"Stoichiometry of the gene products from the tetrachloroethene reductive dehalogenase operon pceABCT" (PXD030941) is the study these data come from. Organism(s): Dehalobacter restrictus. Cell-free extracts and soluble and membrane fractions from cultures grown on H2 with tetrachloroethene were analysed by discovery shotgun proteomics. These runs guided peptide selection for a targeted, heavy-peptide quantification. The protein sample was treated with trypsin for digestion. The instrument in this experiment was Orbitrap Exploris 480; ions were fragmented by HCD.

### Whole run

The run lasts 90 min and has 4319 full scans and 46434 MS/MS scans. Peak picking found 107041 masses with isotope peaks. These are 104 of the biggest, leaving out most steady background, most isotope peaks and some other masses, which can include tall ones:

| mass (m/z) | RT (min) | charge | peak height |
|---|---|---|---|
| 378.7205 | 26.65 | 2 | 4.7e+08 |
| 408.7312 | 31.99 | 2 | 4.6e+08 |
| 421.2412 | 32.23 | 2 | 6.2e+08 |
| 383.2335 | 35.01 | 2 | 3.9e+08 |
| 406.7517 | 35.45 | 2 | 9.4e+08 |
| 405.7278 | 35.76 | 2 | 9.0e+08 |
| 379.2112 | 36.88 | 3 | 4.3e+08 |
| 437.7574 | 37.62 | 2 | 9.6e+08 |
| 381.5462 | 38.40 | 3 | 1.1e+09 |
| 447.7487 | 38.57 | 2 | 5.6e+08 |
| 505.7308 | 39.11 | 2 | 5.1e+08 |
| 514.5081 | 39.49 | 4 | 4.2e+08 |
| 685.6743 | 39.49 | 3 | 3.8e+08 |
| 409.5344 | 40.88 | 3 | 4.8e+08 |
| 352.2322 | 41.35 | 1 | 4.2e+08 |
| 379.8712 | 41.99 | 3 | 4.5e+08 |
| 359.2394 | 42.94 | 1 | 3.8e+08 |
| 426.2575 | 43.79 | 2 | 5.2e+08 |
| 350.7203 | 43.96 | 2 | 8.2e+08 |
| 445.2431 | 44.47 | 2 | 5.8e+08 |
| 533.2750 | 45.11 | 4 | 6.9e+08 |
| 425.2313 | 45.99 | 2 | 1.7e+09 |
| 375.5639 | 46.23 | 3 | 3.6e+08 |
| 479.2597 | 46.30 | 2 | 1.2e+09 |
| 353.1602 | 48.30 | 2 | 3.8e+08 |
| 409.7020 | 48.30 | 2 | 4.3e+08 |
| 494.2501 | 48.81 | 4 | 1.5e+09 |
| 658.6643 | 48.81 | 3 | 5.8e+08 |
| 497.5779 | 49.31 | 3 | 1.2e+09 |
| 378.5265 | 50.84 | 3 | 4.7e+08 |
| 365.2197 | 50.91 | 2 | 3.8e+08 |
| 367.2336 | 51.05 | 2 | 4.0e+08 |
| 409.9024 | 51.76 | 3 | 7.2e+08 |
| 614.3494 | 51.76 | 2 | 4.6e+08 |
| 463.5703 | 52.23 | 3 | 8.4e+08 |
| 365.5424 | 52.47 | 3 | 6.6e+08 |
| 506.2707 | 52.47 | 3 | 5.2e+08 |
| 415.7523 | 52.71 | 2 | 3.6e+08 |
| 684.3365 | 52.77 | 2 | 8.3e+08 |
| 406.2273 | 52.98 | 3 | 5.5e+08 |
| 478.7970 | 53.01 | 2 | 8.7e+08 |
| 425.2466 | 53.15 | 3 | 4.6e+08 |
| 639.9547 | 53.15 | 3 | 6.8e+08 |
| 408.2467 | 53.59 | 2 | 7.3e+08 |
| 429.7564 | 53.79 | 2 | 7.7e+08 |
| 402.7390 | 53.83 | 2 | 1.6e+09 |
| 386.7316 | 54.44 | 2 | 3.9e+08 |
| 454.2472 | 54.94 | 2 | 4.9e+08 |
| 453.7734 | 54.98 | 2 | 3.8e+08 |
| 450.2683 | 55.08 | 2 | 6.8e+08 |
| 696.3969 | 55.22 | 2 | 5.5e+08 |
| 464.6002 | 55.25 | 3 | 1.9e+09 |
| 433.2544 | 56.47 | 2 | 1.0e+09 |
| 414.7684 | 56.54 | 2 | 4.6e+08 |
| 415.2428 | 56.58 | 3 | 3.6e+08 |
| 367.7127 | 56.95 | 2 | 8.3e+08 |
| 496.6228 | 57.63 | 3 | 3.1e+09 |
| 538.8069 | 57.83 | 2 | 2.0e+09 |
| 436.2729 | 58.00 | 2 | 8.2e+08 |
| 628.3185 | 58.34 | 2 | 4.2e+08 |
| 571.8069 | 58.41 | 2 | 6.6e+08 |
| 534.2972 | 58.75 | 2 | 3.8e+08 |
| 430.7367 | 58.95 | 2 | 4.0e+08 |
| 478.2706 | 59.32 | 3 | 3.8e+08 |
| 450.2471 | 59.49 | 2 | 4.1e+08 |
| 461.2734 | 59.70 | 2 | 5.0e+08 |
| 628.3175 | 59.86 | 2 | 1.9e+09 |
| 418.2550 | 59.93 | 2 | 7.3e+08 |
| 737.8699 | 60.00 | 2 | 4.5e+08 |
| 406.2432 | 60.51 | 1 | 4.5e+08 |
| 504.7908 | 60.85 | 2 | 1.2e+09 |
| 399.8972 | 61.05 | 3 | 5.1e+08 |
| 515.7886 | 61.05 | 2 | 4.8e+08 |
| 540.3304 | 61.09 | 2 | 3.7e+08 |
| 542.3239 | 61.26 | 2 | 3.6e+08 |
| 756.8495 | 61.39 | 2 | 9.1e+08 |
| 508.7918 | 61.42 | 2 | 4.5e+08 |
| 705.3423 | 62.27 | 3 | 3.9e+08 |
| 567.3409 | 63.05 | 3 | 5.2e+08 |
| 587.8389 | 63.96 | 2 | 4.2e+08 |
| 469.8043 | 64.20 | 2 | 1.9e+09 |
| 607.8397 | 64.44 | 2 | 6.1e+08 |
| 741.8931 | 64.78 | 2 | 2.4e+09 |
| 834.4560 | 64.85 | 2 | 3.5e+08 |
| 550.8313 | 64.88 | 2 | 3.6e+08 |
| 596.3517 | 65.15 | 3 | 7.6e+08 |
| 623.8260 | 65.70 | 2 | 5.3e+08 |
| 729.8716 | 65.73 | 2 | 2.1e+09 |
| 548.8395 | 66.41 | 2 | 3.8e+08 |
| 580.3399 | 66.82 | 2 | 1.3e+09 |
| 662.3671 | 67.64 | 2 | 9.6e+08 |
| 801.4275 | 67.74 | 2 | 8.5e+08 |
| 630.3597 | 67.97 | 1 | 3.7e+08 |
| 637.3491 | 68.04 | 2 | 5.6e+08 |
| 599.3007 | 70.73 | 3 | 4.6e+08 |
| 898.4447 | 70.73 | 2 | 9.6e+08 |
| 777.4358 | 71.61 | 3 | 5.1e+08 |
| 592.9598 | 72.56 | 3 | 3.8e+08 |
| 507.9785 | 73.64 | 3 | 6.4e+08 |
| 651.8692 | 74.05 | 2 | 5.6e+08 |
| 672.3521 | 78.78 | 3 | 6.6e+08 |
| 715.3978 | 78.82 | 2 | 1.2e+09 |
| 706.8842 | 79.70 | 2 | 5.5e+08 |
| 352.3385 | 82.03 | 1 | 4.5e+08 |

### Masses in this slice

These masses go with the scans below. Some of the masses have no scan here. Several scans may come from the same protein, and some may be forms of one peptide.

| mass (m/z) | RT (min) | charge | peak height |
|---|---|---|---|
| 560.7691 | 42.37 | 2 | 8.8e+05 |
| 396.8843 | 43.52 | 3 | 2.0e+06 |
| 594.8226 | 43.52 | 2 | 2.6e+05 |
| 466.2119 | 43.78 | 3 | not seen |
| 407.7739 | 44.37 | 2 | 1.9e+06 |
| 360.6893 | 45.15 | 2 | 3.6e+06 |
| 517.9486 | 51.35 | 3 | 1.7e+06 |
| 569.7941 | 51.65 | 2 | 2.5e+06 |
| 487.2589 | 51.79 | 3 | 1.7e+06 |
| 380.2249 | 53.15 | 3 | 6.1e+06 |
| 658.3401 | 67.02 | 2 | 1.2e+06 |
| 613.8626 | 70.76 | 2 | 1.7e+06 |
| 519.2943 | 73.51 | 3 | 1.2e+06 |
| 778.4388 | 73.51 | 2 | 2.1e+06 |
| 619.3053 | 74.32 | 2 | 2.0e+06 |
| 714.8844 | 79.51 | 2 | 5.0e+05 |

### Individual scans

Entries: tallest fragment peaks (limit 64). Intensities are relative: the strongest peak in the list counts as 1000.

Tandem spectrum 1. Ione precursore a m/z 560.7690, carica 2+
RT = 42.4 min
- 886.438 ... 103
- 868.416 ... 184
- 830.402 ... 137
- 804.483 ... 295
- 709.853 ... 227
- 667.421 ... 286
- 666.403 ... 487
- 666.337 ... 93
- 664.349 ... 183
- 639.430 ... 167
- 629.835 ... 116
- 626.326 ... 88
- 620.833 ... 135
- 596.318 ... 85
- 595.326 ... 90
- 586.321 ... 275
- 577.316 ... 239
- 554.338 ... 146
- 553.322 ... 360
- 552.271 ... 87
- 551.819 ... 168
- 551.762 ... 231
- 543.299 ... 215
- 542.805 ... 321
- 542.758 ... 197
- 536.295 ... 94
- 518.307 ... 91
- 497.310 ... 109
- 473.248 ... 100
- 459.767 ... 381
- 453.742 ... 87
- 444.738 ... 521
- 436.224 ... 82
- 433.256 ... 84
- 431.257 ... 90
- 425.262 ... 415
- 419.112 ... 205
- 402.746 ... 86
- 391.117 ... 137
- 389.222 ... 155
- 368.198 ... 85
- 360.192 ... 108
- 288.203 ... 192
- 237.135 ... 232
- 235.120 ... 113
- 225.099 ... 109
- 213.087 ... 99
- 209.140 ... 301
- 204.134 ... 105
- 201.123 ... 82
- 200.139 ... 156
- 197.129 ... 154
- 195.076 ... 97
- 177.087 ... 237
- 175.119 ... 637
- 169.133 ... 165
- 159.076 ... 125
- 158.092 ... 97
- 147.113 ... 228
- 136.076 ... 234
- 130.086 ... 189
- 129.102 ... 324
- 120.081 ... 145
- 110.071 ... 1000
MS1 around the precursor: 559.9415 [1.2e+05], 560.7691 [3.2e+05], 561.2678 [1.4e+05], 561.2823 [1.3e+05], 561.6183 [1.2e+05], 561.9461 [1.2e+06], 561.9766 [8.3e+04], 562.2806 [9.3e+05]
Top candidate: unidentified

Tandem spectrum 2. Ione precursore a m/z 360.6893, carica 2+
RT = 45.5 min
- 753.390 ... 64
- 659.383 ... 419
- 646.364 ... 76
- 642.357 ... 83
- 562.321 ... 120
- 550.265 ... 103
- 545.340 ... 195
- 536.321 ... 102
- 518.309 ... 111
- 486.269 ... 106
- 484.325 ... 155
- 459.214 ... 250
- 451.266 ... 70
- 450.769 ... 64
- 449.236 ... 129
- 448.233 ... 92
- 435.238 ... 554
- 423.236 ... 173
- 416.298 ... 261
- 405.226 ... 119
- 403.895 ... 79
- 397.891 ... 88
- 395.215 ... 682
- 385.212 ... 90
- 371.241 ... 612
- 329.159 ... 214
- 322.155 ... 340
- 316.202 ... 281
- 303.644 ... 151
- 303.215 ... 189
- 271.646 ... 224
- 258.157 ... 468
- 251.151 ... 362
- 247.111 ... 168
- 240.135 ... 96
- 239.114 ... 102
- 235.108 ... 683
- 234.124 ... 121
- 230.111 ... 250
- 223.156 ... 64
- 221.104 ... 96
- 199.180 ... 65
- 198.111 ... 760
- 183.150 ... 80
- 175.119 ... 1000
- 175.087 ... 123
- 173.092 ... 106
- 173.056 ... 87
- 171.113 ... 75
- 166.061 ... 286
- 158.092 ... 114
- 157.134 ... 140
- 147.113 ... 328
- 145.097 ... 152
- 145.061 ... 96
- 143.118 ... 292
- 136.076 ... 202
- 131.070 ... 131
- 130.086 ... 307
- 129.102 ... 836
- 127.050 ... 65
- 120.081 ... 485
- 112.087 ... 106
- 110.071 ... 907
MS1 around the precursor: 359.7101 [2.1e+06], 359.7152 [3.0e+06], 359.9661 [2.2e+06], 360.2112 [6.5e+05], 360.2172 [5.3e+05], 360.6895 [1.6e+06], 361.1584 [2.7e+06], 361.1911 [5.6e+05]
Top candidate: unknown

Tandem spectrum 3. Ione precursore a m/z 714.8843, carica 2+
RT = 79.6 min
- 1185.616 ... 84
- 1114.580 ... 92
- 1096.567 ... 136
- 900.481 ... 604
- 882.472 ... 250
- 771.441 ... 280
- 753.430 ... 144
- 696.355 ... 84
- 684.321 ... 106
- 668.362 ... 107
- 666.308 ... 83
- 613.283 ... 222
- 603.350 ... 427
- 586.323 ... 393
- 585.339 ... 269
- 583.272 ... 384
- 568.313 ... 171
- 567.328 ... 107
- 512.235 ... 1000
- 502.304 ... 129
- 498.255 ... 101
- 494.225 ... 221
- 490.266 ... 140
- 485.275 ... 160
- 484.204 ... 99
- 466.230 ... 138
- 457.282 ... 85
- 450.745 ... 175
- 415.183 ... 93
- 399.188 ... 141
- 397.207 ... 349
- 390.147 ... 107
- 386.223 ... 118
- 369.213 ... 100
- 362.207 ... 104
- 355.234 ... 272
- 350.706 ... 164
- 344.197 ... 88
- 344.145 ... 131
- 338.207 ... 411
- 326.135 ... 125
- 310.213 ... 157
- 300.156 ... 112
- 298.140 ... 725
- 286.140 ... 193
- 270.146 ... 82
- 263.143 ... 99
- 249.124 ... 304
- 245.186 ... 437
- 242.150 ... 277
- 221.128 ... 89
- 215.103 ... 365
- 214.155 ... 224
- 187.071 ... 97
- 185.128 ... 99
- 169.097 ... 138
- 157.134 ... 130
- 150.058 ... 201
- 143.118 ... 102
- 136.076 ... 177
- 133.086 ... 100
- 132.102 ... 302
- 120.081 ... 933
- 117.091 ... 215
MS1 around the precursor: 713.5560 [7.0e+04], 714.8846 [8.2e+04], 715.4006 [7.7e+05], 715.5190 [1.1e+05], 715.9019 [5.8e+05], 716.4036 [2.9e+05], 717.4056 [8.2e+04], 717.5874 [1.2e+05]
Top candidate: not identified

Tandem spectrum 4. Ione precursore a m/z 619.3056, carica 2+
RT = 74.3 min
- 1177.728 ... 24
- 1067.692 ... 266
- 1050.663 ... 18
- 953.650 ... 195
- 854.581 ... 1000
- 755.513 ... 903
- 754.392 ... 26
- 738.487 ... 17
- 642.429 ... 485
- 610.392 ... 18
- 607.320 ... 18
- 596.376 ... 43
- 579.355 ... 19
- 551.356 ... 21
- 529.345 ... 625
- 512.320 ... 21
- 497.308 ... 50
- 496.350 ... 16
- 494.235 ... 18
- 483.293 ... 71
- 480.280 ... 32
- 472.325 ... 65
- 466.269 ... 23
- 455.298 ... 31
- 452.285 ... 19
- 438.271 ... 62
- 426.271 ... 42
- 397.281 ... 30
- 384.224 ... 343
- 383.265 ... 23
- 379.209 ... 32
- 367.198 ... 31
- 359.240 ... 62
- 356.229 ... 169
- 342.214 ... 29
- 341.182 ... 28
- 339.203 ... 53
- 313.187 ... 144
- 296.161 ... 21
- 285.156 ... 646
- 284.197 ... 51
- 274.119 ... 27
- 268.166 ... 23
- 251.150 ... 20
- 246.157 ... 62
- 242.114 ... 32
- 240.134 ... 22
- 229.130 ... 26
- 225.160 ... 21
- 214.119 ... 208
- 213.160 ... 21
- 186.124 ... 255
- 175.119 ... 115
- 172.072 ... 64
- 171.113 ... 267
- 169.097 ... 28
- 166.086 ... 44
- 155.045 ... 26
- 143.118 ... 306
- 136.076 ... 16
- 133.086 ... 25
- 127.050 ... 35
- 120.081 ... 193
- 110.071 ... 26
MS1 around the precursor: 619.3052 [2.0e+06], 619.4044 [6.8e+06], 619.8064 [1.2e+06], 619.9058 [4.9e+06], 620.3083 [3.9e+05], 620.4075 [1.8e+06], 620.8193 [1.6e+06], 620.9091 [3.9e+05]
Top candidate: no reliable match
Part of the spectrum fits: AVNVVLLGLLAR/2 at m/z 619.40, with b2 171.113, y1 175.119, y2 246.157, b3 285.156, y3 359.240, b4 384.224, y4 472.325, b5 483.293, y5 529.345, b6 596.376, y6 642.429, y7 755.513, y8 854.581, y9 953.650, y10 1067.692

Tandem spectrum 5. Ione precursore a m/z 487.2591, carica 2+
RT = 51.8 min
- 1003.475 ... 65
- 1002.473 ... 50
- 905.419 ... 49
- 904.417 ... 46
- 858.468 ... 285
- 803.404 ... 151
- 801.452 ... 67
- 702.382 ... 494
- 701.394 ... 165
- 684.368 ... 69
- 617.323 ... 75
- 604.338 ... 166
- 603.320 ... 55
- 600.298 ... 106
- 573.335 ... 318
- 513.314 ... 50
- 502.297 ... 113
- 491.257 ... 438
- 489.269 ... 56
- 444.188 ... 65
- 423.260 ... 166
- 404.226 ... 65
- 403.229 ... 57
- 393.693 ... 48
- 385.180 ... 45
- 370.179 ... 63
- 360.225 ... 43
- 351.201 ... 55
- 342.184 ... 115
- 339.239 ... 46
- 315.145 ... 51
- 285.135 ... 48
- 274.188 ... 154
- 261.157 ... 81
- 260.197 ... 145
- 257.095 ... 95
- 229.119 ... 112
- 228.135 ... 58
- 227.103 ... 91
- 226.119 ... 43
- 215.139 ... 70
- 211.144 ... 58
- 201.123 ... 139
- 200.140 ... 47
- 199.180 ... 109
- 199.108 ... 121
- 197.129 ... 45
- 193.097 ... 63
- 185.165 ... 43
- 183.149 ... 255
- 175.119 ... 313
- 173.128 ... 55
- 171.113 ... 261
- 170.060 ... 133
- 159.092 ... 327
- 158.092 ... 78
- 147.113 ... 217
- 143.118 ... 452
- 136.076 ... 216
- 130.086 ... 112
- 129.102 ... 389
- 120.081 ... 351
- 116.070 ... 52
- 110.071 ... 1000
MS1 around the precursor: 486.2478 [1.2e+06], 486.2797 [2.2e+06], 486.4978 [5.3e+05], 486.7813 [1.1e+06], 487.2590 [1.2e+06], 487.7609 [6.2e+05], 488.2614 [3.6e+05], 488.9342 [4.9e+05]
Top candidate: GIWQEVNK
Conf.: fairly high
Peaks accounted for:
129.102	y1-H2O
130.086	y1-NH3
143.118	a2
147.113	y1
159.092	W immonium
171.113	b2
261.157	y2
360.225	y3
393.693	y6-NH3 2+
444.188	int(WQE)
489.269	y4
600.298	y5-NH3
617.323	y5
803.404	y6
Likely interfering peptide: TPEGDFRDIAHPISSAAR/4 at m/z 485.75, with y1 175.119, b2 199.108, y4 404.226, y5 491.257, y6 604.338, y7 701.394

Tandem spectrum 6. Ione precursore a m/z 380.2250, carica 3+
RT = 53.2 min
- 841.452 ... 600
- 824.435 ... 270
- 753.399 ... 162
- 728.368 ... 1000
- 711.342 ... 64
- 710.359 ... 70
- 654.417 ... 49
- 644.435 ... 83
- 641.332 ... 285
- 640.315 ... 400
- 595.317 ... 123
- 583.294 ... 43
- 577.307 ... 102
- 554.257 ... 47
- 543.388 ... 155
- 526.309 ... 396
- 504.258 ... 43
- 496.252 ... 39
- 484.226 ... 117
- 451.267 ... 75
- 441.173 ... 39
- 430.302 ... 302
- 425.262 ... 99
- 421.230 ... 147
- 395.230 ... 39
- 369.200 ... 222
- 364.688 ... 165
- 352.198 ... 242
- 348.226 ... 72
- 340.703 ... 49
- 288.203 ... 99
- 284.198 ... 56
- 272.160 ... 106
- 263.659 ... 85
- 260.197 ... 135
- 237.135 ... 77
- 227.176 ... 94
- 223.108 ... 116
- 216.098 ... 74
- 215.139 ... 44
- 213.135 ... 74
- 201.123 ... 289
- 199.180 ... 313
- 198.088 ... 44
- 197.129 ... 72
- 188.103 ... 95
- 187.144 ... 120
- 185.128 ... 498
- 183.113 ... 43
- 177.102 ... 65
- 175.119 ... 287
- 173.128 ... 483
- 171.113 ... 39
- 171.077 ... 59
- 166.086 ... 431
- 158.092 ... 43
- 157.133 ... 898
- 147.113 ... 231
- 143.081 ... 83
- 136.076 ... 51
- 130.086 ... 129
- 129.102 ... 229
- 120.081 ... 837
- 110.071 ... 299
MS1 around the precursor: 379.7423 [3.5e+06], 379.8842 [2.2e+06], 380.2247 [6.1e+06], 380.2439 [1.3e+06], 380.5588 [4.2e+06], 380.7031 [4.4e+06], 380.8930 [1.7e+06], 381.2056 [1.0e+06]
Top candidate: IAILSDTHIR
Conf.: high
Peaks accounted for:
110.071	H immonium
157.133	a2
158.092	y1-NH3
175.119	y1
185.128	b2
199.180	int(IL-CO)
213.135	y3 2+
227.176	int(IL)
263.659	y4 2+
288.203	y2
352.198	int(THI)
364.688	y6 2+
421.230	y7 2+
425.262	y3
441.173	int(SDTH)
526.309	y4
641.332	y5
710.359	y6-H2O
711.342	y6-NH3
728.368	y6
841.452	y7
Likely interfering peptide: ISIALGVDGHR/3 at m/z 379.88, with b2 201.123, y3 369.200, y4 484.226, y5 583.294, y6 640.315, b7 654.417, y7 753.399, y8 824.435

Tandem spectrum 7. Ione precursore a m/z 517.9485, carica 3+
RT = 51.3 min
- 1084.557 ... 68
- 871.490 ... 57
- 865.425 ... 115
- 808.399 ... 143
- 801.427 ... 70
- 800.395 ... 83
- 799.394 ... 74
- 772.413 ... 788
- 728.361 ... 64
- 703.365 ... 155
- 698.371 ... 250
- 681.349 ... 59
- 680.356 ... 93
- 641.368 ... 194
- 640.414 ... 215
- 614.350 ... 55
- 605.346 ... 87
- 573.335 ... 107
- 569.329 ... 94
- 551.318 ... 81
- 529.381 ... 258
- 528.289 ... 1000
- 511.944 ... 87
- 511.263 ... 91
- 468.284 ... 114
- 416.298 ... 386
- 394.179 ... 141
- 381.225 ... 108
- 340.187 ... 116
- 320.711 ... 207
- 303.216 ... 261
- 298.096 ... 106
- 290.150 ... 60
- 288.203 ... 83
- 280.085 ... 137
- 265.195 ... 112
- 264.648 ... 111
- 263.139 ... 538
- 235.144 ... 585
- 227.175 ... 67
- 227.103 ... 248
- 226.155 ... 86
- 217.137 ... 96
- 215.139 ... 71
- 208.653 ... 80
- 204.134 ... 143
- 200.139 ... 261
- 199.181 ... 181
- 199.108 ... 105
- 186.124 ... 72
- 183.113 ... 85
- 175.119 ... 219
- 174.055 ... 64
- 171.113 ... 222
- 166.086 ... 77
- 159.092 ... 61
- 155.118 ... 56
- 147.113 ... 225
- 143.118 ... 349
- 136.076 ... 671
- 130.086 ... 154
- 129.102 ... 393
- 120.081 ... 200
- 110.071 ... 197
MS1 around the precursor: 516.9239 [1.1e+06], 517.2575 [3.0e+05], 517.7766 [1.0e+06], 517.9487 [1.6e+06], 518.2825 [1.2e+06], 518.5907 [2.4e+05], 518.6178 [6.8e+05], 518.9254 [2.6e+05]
Top candidate: unknown

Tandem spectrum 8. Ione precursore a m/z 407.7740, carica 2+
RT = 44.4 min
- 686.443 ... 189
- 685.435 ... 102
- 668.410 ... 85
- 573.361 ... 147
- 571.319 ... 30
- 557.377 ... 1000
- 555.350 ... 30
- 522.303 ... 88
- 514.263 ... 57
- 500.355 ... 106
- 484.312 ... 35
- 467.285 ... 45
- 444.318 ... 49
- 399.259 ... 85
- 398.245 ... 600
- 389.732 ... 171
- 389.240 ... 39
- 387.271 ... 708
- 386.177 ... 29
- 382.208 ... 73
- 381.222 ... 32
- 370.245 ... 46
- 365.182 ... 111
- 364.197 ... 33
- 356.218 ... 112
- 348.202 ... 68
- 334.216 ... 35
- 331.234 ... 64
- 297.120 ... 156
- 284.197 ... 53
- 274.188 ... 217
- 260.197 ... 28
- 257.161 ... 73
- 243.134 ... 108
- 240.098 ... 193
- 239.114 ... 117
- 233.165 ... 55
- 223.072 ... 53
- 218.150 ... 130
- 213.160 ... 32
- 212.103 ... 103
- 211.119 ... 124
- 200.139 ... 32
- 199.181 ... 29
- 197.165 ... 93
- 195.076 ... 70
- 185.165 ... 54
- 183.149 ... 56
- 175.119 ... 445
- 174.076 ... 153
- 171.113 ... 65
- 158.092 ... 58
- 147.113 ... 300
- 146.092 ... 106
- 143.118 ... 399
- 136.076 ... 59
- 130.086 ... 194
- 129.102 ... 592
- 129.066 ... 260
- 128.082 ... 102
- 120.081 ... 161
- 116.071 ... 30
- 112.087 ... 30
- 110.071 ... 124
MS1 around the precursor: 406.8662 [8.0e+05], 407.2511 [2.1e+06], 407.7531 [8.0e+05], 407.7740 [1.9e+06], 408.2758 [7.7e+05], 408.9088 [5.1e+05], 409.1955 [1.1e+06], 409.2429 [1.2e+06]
Top candidate: KIELIAK
Conf.: fairly high
Peaks accounted for:
129.102	y1-H2O
130.086	y1-NH3
147.113	y1
200.139	y2-H2O
218.150	y2
331.234	y3
399.259	precursor-NH3 2+
444.318	y4
467.285	b4-NH3
484.312	b4
555.350	y5-H2O
573.361	y5
686.443	y6
Likely interfering peptide: QQGILVR/2 at m/z 407.25, with y1 175.119, y2 274.188, y3 387.271, y4 500.355, y5 557.377, y6 685.435

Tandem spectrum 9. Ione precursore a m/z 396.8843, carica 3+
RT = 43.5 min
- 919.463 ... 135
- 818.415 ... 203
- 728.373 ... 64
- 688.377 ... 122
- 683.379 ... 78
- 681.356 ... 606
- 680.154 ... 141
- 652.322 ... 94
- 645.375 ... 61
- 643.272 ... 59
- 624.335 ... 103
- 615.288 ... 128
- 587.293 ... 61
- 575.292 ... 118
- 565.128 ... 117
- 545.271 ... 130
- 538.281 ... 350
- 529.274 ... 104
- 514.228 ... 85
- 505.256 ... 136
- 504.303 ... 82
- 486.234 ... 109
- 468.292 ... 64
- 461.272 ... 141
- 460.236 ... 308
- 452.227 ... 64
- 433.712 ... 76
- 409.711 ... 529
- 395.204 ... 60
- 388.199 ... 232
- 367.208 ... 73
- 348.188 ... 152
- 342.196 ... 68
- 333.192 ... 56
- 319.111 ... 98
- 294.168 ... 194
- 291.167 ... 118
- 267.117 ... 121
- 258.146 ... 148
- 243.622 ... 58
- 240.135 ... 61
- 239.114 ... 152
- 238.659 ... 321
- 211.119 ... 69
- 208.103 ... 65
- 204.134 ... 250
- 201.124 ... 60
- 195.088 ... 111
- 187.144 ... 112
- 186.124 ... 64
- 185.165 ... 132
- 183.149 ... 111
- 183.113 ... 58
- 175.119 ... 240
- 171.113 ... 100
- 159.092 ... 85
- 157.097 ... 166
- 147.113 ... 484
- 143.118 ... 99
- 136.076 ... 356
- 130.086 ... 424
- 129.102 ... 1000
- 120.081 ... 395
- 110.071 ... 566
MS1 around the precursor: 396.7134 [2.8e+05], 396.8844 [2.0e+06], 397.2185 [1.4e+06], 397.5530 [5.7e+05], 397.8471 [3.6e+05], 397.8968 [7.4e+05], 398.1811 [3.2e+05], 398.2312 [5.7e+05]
Top candidate: IGVTHGYLGSGK
Conf.: high
Peaks accounted for:
110.071	H immonium
129.102	y1-H2O
130.086	y1-NH3
136.076	Y immonium
143.118	a2
147.113	y1
157.097	int(GV)
171.113	b2
183.113	int(VT-H2O)
186.124	y2-H2O
195.088	int(HG)
201.124	int(VT)
204.134	y2
211.119	int(TH-CO)
239.114	int(TH)
240.135	int(GVT-H2O)
258.146	int(GVT)
291.167	y3
348.188	y4
395.204	int(GVTH)
409.711	y8 2+
460.236	y9 2+
461.272	y5
529.274	y11-H2O 2+
538.281	y11 2+
624.335	y6
681.356	y7
728.373	b7
818.415	y8
919.463	y9

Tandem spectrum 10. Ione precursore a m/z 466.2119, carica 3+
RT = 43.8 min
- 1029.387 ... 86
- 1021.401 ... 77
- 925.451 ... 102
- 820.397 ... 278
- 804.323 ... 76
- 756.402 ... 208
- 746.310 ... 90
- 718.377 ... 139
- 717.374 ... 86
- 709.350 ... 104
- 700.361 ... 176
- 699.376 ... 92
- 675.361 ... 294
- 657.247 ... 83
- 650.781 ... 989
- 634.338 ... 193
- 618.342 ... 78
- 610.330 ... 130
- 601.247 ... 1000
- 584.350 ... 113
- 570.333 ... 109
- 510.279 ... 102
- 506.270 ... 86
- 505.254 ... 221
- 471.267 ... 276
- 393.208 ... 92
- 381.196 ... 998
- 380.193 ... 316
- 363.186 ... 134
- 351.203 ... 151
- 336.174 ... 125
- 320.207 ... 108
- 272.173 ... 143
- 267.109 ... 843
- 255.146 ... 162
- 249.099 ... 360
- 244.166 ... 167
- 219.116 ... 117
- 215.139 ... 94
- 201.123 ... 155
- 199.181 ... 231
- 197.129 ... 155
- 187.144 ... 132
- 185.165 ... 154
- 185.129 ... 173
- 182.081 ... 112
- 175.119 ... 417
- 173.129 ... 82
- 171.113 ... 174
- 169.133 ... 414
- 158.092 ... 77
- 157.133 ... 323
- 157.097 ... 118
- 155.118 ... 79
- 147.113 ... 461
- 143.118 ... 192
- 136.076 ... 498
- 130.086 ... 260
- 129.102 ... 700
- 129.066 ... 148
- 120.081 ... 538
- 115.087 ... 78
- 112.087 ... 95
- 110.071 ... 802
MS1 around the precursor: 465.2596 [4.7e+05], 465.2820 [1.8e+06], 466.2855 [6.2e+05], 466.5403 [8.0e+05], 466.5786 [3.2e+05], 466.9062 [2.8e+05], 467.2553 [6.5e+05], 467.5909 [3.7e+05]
Top candidate: unidentified

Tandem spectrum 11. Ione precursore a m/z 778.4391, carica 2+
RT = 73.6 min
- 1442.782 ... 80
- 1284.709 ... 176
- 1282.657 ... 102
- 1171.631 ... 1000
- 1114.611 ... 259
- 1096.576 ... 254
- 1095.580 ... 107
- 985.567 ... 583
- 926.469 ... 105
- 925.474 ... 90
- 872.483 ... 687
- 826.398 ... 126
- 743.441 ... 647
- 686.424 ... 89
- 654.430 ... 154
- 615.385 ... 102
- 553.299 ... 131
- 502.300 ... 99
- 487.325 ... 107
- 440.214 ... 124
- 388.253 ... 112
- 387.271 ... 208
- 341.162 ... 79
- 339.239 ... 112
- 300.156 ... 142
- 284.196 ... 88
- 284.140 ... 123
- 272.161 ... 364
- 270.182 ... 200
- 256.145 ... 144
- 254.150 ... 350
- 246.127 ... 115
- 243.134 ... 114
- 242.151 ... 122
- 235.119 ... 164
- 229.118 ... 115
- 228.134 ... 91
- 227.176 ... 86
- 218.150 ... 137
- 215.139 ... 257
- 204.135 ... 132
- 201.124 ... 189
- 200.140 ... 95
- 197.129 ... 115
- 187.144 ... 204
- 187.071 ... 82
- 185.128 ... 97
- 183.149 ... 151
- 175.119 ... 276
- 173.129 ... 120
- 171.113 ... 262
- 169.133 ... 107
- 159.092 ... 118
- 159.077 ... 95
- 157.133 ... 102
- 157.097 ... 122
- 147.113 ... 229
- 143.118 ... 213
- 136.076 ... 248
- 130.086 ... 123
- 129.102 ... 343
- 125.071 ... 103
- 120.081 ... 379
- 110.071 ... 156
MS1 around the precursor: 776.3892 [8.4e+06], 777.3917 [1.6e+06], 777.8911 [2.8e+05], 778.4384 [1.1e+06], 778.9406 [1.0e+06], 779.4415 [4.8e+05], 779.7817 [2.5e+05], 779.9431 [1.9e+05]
Top candidate: IGTLGELEGALDLVR
Conf.: high
Peaks accounted for:
143.118	a2
157.133	int(AL-CO)
159.077	int(GT)
171.113	b2
175.119	y1
185.128	int(AL)
187.071	int(GE)
187.144	int(TL-CO)
197.129	int(TL-H2O)
201.124	int(LD-CO)
215.139	int(TL)
229.118	int(LD)
242.151	int(GAL)
243.134	int(EL)
254.150	b3-H2O
272.161	b3
300.156	int(LGE)
387.271	y3
502.300	y4
553.299	b6-H2O
615.385	y5
686.424	y6
743.441	y7
872.483	y8
985.567	y9
1114.611	y10
1171.631	y11
1284.709	y12
1442.782	y14

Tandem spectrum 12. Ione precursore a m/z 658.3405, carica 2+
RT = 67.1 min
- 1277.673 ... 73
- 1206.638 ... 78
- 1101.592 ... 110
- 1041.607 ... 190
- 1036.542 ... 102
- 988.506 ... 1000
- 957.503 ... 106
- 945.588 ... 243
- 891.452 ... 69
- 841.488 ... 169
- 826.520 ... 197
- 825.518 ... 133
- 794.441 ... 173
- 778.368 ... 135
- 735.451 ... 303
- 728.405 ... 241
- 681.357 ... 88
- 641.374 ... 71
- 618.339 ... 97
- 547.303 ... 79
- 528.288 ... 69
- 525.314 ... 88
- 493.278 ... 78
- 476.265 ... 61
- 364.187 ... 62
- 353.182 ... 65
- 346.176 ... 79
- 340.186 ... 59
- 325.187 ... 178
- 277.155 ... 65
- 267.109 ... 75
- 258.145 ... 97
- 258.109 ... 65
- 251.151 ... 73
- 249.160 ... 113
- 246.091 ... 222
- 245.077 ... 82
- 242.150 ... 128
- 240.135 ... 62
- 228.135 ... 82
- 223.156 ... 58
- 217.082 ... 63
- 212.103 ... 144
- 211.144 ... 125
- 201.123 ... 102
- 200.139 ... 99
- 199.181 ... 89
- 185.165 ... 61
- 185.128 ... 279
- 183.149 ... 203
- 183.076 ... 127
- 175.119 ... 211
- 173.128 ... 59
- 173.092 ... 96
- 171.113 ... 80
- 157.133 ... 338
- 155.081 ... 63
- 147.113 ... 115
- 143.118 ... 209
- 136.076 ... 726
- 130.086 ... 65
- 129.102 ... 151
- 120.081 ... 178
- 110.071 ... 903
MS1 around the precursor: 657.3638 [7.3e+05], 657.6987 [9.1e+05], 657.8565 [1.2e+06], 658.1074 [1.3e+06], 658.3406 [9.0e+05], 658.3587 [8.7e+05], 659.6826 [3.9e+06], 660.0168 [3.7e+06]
Top candidate: MNLYSTIFAGAK
Conf.: fairly high
Peaks accounted for:
120.081	F immonium
129.102	y1-H2O
130.086	y1-NH3
136.076	Y immonium
147.113	y1
200.139	y2-H2O
201.123	y2-NH3
246.091	b2
258.145	y3-NH3
493.278	y5
794.441	y8
957.503	y9
Likely interfering peptide: IAIITDHSVTPIEHLPLC[Carbamidomethyl]AAMAVR/4 at m/z 657.86, with y1 175.119, b2 185.128, y4 476.265, y5 547.303, y6 618.339, y7 778.368, y8 891.452, y9 988.506, y10 1101.592

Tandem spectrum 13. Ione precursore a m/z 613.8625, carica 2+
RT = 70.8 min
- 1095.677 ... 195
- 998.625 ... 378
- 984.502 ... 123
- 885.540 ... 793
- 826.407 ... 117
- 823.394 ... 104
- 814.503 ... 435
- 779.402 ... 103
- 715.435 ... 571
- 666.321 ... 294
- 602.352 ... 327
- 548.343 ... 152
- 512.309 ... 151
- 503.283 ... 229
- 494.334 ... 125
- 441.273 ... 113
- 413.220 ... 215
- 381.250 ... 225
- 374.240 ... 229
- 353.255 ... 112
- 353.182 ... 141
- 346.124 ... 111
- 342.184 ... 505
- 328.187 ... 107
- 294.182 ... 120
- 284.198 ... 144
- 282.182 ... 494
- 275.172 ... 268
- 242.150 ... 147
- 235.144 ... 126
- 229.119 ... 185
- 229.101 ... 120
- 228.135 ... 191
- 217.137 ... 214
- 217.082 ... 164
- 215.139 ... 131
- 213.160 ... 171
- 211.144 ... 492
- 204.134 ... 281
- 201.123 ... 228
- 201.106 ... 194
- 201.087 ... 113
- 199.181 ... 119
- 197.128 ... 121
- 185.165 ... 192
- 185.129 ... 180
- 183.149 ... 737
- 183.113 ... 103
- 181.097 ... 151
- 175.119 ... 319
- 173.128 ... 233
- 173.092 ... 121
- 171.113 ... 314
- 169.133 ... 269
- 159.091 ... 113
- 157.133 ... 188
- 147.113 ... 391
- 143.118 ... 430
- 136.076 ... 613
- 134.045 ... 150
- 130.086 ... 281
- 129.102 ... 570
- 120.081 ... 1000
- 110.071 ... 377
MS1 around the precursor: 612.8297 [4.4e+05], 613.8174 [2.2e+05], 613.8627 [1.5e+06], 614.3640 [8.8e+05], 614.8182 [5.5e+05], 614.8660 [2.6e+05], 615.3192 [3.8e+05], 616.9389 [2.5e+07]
Top candidate: MPLAVLVEVAGK
Conf.: high
Peaks accounted for:
129.102	y1-H2O
130.086	y1-NH3
147.113	y1
201.106	a2
204.134	y2
228.135	int(VAG)
229.101	b2
275.172	y3
282.182	int(PLA)
284.198	int(LAV)
328.187	int(VEV)
342.184	b3
374.240	y4
381.250	int(PLAV)
413.220	b4
441.273	int(VLVE)
494.334	int(PLAVL)
503.283	y5
548.343	y11 2+
602.352	y6
715.435	y7
814.503	y8
885.540	y9
998.625	y10
1095.677	y11

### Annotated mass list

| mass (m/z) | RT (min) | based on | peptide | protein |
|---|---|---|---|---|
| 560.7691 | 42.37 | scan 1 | not assigned | - |
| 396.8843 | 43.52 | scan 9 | IGVTHGYLGSGK | Phosphoesterase (A0A857DHF4) |
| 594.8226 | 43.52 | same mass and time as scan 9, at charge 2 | IGVTHGYLGSGK | Phosphoesterase (A0A857DHF4) |
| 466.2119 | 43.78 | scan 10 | not assigned | - |
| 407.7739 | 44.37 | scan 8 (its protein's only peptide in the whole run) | KIELIAK | UPF0735 ACT domain-containing protein GQ588_09525 (A0A857DHT6) (rests on one peptide) |
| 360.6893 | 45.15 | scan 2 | not assigned | - |
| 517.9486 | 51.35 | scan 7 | not assigned | - |
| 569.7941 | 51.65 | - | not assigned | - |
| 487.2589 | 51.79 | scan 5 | GIWQEVNK | cdhC |
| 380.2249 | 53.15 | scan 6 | IAILSDTHIR | Phosphoesterase (A0A857DHF4) |
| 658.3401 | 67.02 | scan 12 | MNLYSTIFAGAK | cdhC |
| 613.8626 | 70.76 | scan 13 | MPLAVLVEVAGK | cdhC |
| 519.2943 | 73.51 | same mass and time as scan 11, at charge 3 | IGTLGELEGALDLVR | cdhC |
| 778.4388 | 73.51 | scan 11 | IGTLGELEGALDLVR | cdhC |
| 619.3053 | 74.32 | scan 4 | not assigned | - |
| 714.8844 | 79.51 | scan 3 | not assigned | - |

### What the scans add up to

- Scans 5, 11, 12 and 13: 4 peptides of CO-methylating acetyl-CoA synthase (cdhC, A0A857DFQ1). These scans cover residues 1-12, 55-69, 360-371 and 541-548 of its 708 residues.
- Scans 6 and 9: 2 peptides of Phosphoesterase (GQ588_06610, A0A857DHF4). These scans cover residues 3-12 and 79-90 of its 161 residues.